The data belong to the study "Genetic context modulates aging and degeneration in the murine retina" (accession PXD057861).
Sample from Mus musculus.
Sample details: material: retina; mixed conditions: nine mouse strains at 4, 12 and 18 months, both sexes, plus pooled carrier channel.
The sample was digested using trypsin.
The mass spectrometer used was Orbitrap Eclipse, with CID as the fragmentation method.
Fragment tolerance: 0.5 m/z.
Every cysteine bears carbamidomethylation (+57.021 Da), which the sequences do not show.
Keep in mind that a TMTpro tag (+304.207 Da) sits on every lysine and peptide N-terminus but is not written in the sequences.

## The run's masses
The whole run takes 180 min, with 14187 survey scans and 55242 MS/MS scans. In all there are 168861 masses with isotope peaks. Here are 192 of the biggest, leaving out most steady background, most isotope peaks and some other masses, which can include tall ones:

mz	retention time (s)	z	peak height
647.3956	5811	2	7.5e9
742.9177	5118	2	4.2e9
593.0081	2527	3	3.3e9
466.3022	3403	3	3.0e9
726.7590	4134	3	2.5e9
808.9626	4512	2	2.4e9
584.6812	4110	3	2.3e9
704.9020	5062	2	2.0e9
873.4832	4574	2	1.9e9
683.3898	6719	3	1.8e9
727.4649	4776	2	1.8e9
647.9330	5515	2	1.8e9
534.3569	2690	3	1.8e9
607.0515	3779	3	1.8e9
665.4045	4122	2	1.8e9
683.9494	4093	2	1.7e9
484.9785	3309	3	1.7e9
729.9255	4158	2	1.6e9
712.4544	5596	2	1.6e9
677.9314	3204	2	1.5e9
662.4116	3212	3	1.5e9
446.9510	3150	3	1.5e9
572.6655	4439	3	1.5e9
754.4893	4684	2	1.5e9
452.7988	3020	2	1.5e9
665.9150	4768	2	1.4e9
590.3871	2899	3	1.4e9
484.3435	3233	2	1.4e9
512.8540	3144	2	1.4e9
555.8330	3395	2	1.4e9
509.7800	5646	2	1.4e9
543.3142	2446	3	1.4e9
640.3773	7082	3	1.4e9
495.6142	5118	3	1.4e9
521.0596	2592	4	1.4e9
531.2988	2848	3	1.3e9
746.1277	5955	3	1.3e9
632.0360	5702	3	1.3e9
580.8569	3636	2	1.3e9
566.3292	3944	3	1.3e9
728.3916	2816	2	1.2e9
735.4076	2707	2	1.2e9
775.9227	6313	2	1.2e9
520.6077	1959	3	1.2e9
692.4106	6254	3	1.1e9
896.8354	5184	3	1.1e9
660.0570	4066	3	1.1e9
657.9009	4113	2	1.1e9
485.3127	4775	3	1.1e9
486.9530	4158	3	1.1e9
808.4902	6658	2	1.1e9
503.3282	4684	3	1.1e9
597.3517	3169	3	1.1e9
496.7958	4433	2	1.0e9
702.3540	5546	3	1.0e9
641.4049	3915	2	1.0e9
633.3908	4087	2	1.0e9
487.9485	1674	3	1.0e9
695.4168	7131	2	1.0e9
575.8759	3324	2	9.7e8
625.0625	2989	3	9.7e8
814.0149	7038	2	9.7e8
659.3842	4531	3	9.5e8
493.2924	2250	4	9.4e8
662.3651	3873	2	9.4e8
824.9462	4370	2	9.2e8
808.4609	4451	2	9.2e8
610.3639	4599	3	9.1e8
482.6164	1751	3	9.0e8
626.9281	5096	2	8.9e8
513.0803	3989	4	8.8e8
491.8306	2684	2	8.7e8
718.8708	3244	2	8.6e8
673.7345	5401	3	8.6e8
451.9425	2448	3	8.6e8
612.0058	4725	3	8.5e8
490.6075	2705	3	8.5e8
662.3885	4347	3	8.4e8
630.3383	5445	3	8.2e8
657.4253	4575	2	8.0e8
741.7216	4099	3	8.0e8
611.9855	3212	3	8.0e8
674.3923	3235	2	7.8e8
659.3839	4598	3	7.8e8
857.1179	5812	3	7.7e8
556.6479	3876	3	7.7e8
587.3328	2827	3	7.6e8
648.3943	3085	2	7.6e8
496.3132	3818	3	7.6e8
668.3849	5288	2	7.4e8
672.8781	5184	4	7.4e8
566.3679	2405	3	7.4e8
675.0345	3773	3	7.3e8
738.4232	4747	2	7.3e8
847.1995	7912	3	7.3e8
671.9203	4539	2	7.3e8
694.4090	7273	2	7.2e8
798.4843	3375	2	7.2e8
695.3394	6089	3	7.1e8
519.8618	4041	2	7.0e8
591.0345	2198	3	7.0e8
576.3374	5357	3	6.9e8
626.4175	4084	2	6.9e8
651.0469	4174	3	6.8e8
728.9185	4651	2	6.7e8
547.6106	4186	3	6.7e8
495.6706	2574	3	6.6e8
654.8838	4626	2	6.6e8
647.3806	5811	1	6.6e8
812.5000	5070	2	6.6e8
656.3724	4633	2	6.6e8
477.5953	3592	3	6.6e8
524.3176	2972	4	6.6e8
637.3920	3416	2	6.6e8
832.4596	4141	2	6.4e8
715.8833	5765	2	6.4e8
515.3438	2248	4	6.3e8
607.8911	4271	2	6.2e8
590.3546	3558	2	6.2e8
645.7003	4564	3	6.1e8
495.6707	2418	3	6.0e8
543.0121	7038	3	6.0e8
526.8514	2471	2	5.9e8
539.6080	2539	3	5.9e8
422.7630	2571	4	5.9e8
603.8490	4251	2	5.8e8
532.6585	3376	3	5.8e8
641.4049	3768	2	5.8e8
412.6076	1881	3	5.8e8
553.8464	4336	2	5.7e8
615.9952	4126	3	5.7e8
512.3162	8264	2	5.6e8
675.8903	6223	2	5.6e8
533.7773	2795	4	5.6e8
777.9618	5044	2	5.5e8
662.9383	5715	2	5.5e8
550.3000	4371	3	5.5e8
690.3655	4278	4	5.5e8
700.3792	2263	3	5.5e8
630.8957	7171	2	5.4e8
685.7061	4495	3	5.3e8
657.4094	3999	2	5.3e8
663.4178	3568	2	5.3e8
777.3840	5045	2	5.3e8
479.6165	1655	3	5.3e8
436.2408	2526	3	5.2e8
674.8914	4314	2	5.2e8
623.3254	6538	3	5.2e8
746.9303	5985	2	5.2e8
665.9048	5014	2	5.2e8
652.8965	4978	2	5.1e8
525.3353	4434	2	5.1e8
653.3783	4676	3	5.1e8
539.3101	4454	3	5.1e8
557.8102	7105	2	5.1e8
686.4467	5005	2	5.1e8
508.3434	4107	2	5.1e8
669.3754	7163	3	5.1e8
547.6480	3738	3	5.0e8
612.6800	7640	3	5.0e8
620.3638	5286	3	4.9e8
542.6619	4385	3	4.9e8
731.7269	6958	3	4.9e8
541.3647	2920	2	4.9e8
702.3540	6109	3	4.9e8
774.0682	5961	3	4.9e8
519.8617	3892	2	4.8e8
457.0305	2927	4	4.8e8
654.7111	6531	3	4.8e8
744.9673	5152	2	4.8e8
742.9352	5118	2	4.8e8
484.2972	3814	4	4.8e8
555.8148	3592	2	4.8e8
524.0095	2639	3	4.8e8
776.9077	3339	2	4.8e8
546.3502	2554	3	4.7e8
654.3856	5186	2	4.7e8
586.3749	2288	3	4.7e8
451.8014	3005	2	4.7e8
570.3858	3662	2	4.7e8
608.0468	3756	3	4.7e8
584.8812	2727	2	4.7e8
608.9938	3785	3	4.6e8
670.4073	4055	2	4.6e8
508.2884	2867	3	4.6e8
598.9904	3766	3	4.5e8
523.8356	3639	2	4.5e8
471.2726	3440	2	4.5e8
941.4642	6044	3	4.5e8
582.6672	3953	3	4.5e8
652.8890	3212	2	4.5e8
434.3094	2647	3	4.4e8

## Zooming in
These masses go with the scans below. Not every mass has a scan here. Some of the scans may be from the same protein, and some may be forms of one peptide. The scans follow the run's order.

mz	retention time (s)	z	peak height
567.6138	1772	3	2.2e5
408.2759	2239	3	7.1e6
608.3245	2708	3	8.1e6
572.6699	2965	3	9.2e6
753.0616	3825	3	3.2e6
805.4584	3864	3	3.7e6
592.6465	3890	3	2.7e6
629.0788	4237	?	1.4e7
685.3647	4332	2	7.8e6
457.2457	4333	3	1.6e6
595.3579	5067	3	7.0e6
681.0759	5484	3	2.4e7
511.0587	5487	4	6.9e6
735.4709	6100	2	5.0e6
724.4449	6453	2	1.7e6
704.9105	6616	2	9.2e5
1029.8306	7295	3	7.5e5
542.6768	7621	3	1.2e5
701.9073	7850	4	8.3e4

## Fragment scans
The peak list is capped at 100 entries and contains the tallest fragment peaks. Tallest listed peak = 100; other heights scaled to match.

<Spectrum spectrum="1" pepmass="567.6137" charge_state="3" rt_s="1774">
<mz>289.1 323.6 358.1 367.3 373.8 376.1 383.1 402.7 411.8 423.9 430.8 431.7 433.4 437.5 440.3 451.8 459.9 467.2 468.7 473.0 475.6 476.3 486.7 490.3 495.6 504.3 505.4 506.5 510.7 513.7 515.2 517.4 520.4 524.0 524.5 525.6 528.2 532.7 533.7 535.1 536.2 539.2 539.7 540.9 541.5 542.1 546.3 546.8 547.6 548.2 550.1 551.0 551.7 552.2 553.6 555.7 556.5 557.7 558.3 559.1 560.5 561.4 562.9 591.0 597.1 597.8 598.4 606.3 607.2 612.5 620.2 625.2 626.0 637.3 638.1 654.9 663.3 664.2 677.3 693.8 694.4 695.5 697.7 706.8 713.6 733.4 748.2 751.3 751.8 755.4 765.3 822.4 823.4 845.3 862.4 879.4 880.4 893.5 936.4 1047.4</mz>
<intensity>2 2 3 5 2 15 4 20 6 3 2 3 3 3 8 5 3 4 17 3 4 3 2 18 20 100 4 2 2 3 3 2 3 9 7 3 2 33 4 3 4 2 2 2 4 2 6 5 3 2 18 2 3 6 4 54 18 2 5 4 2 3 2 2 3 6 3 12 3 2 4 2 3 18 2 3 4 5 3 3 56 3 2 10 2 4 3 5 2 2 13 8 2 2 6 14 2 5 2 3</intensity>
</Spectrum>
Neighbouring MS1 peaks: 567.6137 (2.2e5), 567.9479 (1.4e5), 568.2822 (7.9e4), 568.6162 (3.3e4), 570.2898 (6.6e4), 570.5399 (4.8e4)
Peptide: QSSGSANAGFNSNR, almost certain
Labelled peaks: 289.1 = y2, 376.1 = y3, 468.7 = b7²⁺, 490.3 = y4, 504.3 = b8²⁺, 520.4 = b2, 524.0 = b9-H2O²⁺, 532.7 = b9²⁺, 606.3 = b10²⁺, 637.3 = y5, 638.1 = y5 iso1, 694.4 = y6, 695.5 = y6 iso1, 706.8 = b12²⁺, 733.4 = b5-H2O, 765.3 = y7, 822.4 = b6, 823.4 = b6 iso1, 879.4 = y8, 880.4 = y8 iso1, 936.4 = b7

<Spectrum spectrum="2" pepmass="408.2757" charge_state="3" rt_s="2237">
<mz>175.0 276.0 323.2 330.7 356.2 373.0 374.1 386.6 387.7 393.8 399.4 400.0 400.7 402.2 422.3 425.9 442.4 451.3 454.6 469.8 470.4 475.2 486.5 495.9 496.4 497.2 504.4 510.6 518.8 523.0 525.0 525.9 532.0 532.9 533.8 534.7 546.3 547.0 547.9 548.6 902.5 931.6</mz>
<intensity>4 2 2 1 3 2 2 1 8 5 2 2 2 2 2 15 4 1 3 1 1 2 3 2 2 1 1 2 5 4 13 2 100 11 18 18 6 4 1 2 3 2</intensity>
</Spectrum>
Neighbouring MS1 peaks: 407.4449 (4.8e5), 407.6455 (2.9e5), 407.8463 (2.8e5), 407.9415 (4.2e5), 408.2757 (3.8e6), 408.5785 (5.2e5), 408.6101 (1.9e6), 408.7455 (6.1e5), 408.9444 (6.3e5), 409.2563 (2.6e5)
Peptide: no reliable match

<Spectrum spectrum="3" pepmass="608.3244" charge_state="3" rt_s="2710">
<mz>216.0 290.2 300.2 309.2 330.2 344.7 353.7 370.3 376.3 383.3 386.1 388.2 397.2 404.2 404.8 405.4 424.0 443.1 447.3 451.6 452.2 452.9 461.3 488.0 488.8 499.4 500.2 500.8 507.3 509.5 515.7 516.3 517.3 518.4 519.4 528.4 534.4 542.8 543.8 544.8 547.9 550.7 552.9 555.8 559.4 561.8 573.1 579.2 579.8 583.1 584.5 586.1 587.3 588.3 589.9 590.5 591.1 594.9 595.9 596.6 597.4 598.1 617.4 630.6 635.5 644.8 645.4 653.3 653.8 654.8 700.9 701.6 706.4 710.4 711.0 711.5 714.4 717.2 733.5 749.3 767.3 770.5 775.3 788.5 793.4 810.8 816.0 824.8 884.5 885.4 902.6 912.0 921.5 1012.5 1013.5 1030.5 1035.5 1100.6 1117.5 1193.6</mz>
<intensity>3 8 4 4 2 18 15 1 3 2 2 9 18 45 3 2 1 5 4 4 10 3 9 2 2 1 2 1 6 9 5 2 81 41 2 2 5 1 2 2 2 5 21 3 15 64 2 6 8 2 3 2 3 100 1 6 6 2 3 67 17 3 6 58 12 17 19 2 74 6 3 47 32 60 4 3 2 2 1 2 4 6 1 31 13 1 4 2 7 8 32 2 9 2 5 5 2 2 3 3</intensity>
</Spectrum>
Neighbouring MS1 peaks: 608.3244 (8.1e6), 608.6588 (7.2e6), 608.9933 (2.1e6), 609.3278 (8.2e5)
Peptide: AASTASQNSAIINDR, almost certain
Labelled peaks: 290.2 = y2, 376.3 = b1, 404.2 = y3, 447.3 = b2, 461.3 = b7²⁺, 509.5 = b8-H2O²⁺, 517.3 = y4, 534.4 = b3, 552.9 = b9-H2O²⁺, 559.4 = y10²⁺, 561.8 = b9²⁺, 588.3 = b10-H2O²⁺, 617.4 = b4-H2O, 630.6 = y5, 635.5 = b4, 645.4 = y12²⁺, 653.8 = b11²⁺, 701.6 = y6, 706.4 = b5, 710.4 = b12²⁺, 788.5 = y7, 793.4 = b6, 902.6 = y8, 921.5 = b7, 1030.5 = y9, 1193.6 = b10

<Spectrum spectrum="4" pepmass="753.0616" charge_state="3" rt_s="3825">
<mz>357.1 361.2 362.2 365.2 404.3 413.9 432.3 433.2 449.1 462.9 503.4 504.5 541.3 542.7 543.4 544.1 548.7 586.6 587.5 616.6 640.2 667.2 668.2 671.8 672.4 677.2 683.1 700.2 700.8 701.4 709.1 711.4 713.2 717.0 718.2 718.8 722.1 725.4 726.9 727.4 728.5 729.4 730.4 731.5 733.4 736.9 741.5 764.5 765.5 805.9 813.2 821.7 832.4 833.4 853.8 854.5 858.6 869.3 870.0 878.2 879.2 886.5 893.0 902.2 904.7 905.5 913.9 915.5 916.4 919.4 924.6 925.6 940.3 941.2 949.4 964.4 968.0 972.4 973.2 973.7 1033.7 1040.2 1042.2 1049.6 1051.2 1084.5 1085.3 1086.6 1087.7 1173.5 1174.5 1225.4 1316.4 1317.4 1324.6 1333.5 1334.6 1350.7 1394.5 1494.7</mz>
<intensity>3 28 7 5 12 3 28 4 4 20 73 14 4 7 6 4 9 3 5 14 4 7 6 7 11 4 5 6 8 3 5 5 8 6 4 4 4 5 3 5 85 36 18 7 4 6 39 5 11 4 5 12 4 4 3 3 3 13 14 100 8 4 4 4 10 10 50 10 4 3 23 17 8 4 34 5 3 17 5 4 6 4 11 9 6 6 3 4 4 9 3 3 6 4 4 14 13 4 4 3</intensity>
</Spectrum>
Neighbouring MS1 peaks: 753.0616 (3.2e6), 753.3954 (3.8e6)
Peptide: VVPQPVCSNGGQNLAAGER, almost certain
Labelled peaks: 361.2 = y3, 362.2 = y3 iso1, 404.3 = b1, 432.3 = y4, 433.2 = y4 iso1, 462.9 = b6²⁺, 503.4 = b2, 504.5 = b2 iso1, 711.4 = b4-NH3, 717.0 = y14²⁺, 728.5 = b4, 729.4 = b4 iso1, 730.4 = y7, 731.5 = y7 iso1, 765.5 = y15²⁺, 821.7 = b13²⁺, 858.6 = y8, 878.2 = b14²⁺ or y17²⁺, 904.7 = b15-H2O²⁺, 913.9 = b15²⁺, 915.5 = y9, 916.4 = y9 iso1, 924.6 = b6, 925.6 = b6 iso1, 949.4 = b16²⁺, 972.4 = y10, 1042.2 = b18²⁺, 1084.5 = b7, 1086.6 = y11, 1173.5 = y12, 1174.5 = y12 iso1, 1333.5 = y13, 1334.6 = y13 iso1

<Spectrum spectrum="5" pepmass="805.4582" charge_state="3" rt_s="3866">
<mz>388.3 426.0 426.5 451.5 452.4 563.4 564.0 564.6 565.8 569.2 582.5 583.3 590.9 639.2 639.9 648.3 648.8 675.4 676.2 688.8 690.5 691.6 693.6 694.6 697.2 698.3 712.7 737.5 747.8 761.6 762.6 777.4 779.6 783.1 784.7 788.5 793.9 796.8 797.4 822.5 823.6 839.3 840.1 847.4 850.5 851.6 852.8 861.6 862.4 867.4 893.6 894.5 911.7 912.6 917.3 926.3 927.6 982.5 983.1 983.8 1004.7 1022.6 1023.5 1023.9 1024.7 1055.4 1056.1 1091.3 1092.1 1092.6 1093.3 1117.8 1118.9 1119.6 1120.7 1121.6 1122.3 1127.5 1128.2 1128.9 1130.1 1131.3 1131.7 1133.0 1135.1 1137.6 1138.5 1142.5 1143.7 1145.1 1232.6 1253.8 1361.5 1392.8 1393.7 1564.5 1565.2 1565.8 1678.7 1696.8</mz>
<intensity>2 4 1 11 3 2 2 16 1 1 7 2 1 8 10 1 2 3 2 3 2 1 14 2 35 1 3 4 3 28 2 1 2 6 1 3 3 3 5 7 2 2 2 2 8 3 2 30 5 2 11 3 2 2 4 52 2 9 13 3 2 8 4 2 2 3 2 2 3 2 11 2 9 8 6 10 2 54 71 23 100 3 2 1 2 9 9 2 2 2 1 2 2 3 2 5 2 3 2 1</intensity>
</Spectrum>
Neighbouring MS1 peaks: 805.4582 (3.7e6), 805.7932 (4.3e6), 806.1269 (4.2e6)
Peptide: KLPSQDDEAEELK, almost certain
Labelled peaks: 426.0 = b2²⁺, 451.5 = y1, 452.4 = y1 iso1, 564.6 = y2, 639.2 = b6²⁺, 675.4 = y3-H2O, 693.6 = y3, 694.6 = y3 iso1, 697.2 = b7²⁺, 737.5 = b1, 761.6 = b8²⁺, 783.1 = y11²⁺, 822.5 = y4, 823.6 = y4 iso1, 850.5 = b2, 851.6 = b2 iso1, 861.6 = b10²⁺, 893.6 = y5, 894.5 = y5 iso1, 926.3 = b11²⁺, 982.5 = b12²⁺, 1022.6 = y6, 1023.5 = y6 iso1, 1119.6 = y7-H2O, 1120.7 = y7-H2O iso1, 1137.6 = y7, 1392.8 = b7, 1393.7 = b7 iso1

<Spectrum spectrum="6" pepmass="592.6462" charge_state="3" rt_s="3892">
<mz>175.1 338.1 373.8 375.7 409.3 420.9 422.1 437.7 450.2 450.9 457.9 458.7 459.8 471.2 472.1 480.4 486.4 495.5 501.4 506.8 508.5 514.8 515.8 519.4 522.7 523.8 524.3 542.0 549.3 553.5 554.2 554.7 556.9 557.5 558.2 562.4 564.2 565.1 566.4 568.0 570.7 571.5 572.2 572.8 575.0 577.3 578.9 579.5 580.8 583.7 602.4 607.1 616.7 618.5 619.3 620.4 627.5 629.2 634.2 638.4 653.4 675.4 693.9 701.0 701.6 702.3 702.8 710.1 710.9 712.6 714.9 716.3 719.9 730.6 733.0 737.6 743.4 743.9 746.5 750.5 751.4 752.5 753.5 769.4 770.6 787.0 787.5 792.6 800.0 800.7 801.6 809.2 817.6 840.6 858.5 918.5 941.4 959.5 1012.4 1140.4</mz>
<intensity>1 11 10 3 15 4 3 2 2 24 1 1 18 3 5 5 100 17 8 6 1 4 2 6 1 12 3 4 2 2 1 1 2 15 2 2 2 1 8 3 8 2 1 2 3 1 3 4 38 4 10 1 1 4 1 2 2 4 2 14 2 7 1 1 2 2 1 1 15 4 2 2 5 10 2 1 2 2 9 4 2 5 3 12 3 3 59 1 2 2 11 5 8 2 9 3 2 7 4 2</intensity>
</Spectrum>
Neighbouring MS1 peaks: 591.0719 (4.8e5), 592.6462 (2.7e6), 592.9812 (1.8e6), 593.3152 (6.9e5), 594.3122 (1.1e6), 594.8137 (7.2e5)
Peptide: DVVGAATAGQTYYR, almost certain
Labelled peaks: 338.1 = y2, 373.8 = b5²⁺, 409.3 = b6²⁺, 450.9 = b7-H2O²⁺, 459.8 = b7²⁺, 480.4 = y8²⁺, 486.4 = b8-H2O²⁺, 495.5 = b8²⁺, 501.4 = y3 or b2-H2O, 519.4 = b2, 523.8 = b9²⁺, 570.7 = y11-H2O²⁺, 602.4 = y4, 618.5 = b3, 619.3 = b3 iso1, 638.4 = b11²⁺, 675.4 = b4, 710.9 = b12-H2O²⁺, 719.9 = b12²⁺, 730.6 = y5, 746.5 = b5, 769.4 = y6-H2O, 770.6 = y6-H2O iso1, 787.5 = y6, 801.6 = b13²⁺, 817.6 = b6, 858.5 = y7, 918.5 = b7, 959.5 = y8

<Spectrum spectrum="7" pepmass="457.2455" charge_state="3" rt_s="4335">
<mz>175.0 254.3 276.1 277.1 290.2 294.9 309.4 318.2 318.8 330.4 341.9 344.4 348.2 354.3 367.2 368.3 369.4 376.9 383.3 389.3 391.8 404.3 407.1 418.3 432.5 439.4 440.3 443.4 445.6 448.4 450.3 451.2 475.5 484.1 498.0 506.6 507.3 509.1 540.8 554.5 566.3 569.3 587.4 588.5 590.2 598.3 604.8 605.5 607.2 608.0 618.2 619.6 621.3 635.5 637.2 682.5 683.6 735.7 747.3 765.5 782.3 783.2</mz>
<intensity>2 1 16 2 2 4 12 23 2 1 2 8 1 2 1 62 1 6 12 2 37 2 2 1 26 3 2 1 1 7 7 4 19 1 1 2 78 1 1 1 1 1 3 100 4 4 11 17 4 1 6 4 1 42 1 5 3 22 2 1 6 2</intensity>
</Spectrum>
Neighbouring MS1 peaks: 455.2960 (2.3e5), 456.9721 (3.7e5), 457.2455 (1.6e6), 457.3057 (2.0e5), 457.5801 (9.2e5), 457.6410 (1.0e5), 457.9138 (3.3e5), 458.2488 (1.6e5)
Peptide: VALFQGCDR, almost certain
Labelled peaks: 290.2 = y2, 309.4 = y5-H2O²⁺, 318.2 = y5²⁺, 368.3 = b4²⁺, 391.8 = y6²⁺, 404.3 = b1, 432.5 = b5²⁺, 439.4 = y7-H2O²⁺, 448.4 = y7²⁺, 450.3 = y3, 475.5 = b2, 507.3 = y4, 588.5 = b3, 598.3 = b8²⁺, 635.5 = y5, 735.7 = b4, 782.3 = y6, 783.2 = y6 iso1

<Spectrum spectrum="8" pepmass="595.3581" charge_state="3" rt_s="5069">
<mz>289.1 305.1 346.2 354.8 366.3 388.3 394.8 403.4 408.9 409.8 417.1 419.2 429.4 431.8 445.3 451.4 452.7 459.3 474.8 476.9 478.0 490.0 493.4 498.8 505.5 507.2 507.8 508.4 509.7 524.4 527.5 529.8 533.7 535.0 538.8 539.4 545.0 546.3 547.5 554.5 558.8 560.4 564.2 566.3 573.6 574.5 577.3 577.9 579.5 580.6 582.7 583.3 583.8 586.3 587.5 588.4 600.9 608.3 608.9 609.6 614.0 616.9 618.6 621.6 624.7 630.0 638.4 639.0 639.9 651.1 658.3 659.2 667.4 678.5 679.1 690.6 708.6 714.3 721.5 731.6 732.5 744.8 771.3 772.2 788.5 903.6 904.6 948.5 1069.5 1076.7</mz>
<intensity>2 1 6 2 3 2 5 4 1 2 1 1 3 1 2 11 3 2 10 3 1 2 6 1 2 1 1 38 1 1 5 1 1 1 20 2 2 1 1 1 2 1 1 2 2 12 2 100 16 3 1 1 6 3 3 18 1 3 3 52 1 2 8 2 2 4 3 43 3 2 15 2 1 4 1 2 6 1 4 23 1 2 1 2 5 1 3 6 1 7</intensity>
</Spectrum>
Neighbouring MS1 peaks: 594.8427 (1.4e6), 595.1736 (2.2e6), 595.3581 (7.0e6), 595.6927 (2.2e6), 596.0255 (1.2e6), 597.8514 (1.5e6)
Peptide: SLLIGCQVTGK, almost certain
Labelled peaks: 354.8 = y4²⁺, 394.8 = b5²⁺, 451.4 = y1, 474.8 = b6²⁺, 508.4 = y2, 527.5 = y7²⁺, 538.8 = b7²⁺, 579.5 = b8-H2O²⁺, 583.8 = y8²⁺, 588.4 = b8²⁺, 609.6 = y3, 618.6 = b3, 630.0 = b9-H2O²⁺, 639.0 = b9²⁺, 658.3 = b10-H2O²⁺, 690.6 = y4-H2O, 708.6 = y4, 731.6 = b4, 732.5 = b4 iso1, 788.5 = b5, 1076.7 = b7

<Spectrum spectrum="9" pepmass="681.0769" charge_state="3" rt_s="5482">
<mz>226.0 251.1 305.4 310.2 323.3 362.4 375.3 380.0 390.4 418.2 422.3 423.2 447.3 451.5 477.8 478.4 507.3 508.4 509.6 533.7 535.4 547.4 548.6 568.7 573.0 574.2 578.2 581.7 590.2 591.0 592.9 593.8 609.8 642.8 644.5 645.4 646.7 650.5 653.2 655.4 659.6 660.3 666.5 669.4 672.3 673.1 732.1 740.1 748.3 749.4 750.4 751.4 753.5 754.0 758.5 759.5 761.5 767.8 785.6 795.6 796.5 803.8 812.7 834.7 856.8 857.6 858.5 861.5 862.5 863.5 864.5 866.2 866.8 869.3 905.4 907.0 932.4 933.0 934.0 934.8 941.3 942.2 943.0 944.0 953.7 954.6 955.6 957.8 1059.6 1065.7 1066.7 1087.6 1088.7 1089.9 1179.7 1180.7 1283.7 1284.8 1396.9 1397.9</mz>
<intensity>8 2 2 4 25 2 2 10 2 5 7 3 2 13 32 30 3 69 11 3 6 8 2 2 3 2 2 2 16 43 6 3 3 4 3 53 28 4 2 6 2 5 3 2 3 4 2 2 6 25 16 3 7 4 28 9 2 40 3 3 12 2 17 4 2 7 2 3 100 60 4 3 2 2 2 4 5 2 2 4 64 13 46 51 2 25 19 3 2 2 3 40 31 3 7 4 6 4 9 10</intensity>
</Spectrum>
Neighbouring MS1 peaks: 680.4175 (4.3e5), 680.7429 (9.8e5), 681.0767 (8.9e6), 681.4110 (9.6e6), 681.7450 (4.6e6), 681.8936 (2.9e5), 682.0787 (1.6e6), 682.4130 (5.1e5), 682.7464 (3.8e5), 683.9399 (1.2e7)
Peptide: LEMALPQPVLHGK, almost certain
Labelled peaks: 323.3 = y3²⁺, 380.0 = y4²⁺, 451.5 = y1, 477.8 = y6²⁺, 508.4 = y2, 509.6 = y2 iso1, 547.4 = b2, 548.6 = b2 iso1, 590.2 = y8²⁺, 592.9 = b8²⁺, 645.4 = y3, 650.5 = a3, 749.4 = b4, 750.4 = b4 iso1, 758.5 = y4, 759.5 = y4 iso1, 767.8 = b11²⁺, 812.7 = y12²⁺, 857.6 = y5, 858.5 = y5 iso1, 862.5 = b5, 863.5 = b5 iso1, 954.6 = y6, 955.6 = y6 iso1, 1087.6 = b7, 1088.7 = b7 iso1, 1179.7 = y8, 1180.7 = y8 iso1, 1283.7 = b9, 1284.8 = b9 iso1, 1396.9 = b10

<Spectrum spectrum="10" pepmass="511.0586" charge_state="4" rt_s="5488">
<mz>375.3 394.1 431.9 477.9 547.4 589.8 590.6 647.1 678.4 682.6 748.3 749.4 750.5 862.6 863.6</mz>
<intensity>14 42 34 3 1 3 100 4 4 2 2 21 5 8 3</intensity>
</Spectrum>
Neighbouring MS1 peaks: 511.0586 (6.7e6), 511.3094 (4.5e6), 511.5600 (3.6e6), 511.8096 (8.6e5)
Same neutral mass as scan 9, in a different charge state and at about the same time. The peaks in common include scan 9's b2, b4, b5, y6²⁺ and y8²⁺.
Peptide: LEMALPQPVLHGK, highly likely
Labelled peaks: 375.3 = b4²⁺, 394.1 = y8³⁺, 431.9 = y9³⁺ or b5²⁺, 477.9 = y6²⁺, 547.4 = b2, 590.6 = y8²⁺, 647.1 = y9²⁺, 678.4 = b3, 682.6 = y10²⁺, 749.4 = b4, 750.5 = b4 iso1, 862.6 = b5, 863.6 = b5 iso1

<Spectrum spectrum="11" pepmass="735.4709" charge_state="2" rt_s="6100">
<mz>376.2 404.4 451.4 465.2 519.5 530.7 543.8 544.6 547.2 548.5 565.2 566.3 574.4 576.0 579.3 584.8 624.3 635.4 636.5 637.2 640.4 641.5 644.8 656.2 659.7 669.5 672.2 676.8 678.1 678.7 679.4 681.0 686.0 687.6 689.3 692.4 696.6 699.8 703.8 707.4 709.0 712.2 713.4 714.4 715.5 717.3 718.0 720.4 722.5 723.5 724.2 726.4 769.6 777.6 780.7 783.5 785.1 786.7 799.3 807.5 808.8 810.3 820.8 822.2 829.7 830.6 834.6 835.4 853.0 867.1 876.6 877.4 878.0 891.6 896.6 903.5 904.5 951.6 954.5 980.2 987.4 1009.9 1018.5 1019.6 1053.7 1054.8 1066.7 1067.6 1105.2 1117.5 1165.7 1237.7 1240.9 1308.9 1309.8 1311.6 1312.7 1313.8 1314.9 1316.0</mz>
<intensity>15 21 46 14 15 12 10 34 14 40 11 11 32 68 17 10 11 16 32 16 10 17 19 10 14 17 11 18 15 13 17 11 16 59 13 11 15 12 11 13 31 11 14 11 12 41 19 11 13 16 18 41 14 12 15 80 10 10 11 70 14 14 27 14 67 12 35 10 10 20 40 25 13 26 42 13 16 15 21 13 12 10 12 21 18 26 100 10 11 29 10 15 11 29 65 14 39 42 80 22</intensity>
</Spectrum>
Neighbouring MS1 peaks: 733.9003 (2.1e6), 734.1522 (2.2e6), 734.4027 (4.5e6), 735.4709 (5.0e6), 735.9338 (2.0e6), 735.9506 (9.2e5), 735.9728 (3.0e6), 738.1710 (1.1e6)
Peptide: VGLLFGGAK, almost certain
Labelled peaks: 404.4 = b1, 451.4 = y1, 574.4 = b3, 579.3 = y3, 636.5 = y4, 669.5 = b4-H2O, 687.6 = b4, 726.4 = precursor-H2O²⁺, 783.5 = y5, 834.6 = b5, 891.6 = b6, 896.6 = y6, 1019.6 = b8, 1066.7 = y8, 1067.6 = y8 iso1

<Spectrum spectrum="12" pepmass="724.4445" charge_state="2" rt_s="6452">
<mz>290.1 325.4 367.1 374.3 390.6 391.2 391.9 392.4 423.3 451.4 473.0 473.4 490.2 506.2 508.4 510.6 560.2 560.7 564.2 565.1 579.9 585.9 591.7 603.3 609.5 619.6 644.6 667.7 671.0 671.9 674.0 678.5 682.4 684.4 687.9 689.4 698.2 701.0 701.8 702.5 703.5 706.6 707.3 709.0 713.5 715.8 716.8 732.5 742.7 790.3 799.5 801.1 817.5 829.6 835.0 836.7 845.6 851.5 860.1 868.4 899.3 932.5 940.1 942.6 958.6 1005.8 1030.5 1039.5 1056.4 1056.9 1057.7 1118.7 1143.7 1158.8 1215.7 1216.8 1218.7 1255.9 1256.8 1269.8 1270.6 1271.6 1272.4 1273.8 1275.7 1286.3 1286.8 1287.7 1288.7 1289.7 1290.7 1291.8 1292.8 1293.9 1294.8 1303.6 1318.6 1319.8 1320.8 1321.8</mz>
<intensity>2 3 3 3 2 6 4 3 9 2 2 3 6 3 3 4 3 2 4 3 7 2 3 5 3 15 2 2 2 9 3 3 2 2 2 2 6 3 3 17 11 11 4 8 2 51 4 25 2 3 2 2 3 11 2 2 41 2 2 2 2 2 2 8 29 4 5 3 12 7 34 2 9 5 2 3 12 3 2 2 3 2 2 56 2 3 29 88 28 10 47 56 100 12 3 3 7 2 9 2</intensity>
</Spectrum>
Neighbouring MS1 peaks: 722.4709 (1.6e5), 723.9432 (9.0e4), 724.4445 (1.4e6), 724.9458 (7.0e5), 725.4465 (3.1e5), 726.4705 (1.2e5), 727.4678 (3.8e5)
Peptide: SNLLLLVTDR, almost certain
Labelled peaks: 391.2 = y3, 490.2 = y4, 603.3 = y5, 619.6 = b3, 715.8 = precursor-H2O²⁺, 732.5 = b4, 829.6 = y7, 845.6 = b5, 942.6 = y8, 958.6 = b6, 1057.7 = b7, 1158.8 = b8, 1273.8 = b9

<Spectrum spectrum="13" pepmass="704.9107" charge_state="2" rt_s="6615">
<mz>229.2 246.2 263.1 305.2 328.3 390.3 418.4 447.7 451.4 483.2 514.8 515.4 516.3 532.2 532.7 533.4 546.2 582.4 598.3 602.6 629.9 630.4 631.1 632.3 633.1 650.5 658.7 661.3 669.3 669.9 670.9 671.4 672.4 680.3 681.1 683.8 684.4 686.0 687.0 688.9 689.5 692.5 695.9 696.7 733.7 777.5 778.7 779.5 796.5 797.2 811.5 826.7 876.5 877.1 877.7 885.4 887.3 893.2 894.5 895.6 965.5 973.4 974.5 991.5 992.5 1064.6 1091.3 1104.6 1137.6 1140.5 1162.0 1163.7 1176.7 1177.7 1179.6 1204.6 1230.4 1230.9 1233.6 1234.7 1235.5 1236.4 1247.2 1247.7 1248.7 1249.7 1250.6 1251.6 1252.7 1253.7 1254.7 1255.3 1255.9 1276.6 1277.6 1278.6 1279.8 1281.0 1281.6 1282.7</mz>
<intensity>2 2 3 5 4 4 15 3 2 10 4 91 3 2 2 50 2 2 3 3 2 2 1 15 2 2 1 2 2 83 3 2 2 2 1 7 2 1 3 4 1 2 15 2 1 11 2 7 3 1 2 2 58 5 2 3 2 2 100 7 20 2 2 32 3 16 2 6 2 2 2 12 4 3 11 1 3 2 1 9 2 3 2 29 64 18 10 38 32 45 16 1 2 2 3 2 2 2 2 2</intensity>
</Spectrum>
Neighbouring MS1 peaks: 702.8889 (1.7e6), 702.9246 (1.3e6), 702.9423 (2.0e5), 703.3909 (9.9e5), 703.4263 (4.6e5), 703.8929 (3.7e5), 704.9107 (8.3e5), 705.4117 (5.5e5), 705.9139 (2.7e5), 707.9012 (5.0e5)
Peptide: LDVFDAVVAR, almost certain
Labelled peaks: 246.2 = y2, 328.3 = y3-NH3, 390.3 = a1, 418.4 = b1, 515.4 = y5, 533.4 = b2, 630.4 = y6, 632.3 = b3, 695.9 = precursor-H2O²⁺, 777.5 = y7, 779.5 = b4, 876.5 = y8, 894.5 = b5, 895.6 = b5 iso1, 965.5 = b6, 974.5 = y9-NH3, 991.5 = y9, 992.5 = y9 iso1, 1064.6 = b7, 1163.7 = b8, 1234.7 = b9

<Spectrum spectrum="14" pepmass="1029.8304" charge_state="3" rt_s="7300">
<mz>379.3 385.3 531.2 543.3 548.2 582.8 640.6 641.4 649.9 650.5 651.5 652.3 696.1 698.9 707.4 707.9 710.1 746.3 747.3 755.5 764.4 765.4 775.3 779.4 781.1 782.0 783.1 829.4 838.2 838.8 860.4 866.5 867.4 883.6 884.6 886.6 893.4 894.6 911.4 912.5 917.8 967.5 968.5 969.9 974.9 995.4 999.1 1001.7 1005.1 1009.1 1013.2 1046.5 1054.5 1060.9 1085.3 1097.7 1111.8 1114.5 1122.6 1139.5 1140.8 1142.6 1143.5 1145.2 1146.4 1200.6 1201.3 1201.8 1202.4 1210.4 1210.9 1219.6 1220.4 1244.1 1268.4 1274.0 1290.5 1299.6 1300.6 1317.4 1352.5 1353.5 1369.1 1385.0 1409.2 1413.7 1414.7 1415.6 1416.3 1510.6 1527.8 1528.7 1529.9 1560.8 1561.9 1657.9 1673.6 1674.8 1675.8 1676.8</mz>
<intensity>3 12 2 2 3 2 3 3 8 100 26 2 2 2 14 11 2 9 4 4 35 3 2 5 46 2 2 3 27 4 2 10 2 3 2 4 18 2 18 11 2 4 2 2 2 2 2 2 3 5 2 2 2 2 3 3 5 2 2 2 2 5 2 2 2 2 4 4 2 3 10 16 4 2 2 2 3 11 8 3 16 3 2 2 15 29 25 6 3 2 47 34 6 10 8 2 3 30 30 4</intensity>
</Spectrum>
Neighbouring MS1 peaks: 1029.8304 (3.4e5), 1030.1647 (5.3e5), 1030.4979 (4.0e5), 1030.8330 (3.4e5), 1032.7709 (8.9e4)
Peptide: TSFDQDSDVDIFPSDFTSEPPALPR, almost certain
Labelled peaks: 385.3 = y3, 649.9 = y12-H2O²⁺, 650.5 = y6, 651.5 = y6 iso1, 707.4 = y13²⁺, 755.5 = b4, 764.4 = b11²⁺, 779.4 = y7, 781.1 = y14²⁺, 838.2 = b12²⁺, 866.5 = y8, 867.4 = y8 iso1, 883.6 = b5, 884.6 = b5 iso1, 967.5 = y9, 968.5 = y9 iso1, 1200.6 = b8, 1219.6 = b19²⁺, 1299.6 = b9, 1300.6 = b9 iso1, 1352.5 = b22²⁺, 1413.7 = y13, 1527.8 = b11, 1528.7 = b11 iso1, 1560.8 = y14, 1561.9 = y14 iso1, 1674.8 = b12, 1675.8 = b12 iso1

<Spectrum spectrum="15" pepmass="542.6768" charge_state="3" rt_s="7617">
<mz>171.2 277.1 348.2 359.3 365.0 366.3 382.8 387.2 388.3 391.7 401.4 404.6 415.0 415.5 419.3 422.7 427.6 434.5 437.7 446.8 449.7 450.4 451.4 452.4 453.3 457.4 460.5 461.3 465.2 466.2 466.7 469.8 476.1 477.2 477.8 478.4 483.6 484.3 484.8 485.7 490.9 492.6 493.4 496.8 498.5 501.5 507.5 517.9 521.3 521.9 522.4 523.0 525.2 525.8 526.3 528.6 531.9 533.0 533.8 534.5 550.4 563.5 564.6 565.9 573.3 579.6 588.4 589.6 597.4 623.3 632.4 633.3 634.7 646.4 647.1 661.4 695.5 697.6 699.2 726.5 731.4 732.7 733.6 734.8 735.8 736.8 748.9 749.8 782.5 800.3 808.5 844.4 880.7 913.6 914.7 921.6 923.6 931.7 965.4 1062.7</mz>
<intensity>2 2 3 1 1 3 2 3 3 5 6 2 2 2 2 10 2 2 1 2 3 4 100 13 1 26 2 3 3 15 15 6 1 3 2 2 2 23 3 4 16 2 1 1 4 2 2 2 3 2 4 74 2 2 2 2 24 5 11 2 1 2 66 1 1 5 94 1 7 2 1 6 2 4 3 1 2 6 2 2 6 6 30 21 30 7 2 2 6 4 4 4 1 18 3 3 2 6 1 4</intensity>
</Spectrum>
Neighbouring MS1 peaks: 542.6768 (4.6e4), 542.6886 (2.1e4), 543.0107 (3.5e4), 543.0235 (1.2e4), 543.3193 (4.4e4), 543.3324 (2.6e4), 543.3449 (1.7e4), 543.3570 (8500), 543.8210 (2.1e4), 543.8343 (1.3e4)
Peptide: LELALSMIK, almost certain
Labelled peaks: 422.7 = b5²⁺, 451.4 = y1, 452.4 = y1 iso1, 457.4 = b6-H2O²⁺, 466.2 = b6²⁺, 484.3 = y6²⁺, 523.0 = b7-H2O²⁺, 564.6 = y2, 588.4 = b8²⁺, 695.5 = y3, 731.4 = b4, 782.5 = y4, 913.6 = b6-H2O, 914.7 = b6-H2O iso1, 931.7 = b6, 1062.7 = b7

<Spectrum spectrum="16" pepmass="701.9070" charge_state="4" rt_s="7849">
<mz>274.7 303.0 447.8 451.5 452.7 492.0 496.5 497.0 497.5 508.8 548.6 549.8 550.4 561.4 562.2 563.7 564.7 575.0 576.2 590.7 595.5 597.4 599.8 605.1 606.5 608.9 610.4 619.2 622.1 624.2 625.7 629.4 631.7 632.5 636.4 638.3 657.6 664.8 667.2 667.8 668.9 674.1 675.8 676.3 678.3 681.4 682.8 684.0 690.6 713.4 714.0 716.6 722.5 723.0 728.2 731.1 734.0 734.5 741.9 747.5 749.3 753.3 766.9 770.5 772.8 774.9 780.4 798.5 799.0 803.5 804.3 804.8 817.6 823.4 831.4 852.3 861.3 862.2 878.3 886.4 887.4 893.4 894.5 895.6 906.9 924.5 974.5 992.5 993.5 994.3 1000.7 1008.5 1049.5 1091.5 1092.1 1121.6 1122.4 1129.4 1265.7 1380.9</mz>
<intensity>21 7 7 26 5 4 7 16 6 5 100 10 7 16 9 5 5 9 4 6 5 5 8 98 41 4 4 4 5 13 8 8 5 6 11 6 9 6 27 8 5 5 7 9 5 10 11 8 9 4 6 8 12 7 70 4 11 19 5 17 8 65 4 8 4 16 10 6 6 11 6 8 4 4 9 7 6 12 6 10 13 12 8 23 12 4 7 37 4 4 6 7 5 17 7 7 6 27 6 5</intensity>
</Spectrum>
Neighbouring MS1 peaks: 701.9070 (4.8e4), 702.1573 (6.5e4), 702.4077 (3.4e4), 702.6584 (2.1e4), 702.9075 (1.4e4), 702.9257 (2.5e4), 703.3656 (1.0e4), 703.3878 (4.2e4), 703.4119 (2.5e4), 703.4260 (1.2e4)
Peptide: LFSQLVESGNPALEPLTVGPK, almost certain
Labelled peaks: 274.7 = y2²⁺, 548.6 = y2, 549.8 = y2 iso1, 561.4 = b7²⁺, 605.1 = y3, 624.2 = a3, 664.8 = y10²⁺, 681.4 = b10-H2O²⁺, 690.6 = b10²⁺, 713.4 = y11²⁺, 770.5 = y12²⁺, 780.4 = b4, 799.0 = y13²⁺, 831.4 = b13²⁺, 886.4 = b14-H2O²⁺, 893.4 = b5, 894.5 = b5 iso1, 895.6 = b14²⁺, 906.9 = y15²⁺, 974.5 = b6-H2O, 992.5 = b6, 993.5 = b6 iso1, 1091.5 = b18-H2O²⁺, 1121.6 = b7, 1122.4 = b7 iso1, 1129.4 = b19²⁺, 1265.7 = b9

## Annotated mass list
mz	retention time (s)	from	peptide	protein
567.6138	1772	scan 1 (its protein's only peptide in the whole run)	QSSGSANAGFNSNR	Ddx3y (rests on one peptide)
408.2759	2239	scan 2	no label	-
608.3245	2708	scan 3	AASTASQNSAIINDR	Cngb1
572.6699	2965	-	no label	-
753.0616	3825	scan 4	VVPQPVCSNGGQNLAAGER	Cngb1
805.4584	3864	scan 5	KLPSQDDEAEELK	Cngb1
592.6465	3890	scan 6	DVVGAATAGQTYYR	Cngb1
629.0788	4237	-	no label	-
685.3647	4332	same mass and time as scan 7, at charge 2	VALFQGCDR	Cngb1
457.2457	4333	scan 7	VALFQGCDR	Cngb1
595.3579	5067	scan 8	SLLIGCQVTGK	Kcnj10
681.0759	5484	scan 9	LEMALPQPVLHGK	Cngb1
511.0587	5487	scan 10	LEMALPQPVLHGK	Cngb1
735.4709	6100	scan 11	VGLLFGGAK	Hkdc1
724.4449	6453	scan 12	SNLLLLVTDR	Cacna2d4
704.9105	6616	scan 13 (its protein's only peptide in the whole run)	LDVFDAVVAR	Slc5a7 (rests on one peptide)
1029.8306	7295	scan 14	TSFDQDSDVDIFPSDFTSEPPALPR	Top2b
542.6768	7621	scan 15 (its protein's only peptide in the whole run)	LELALSMIK	Pde4dip (or a close relative) (rests on one peptide)
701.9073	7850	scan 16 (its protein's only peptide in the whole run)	LFSQLVESGNPALEPLTVGPK	Ggnbp2 (rests on one peptide)

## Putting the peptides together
- Scans 3, 4, 5, 6, 7, 9 and 10: 6 peptides of Cyclic nucleotide-gated channel beta-1 (Cngb1, E1AZ71). These scans cover residues 145-163, 290-302, 590-602, 629-643, 957-970 and 1036-1044 of its 1325 residues.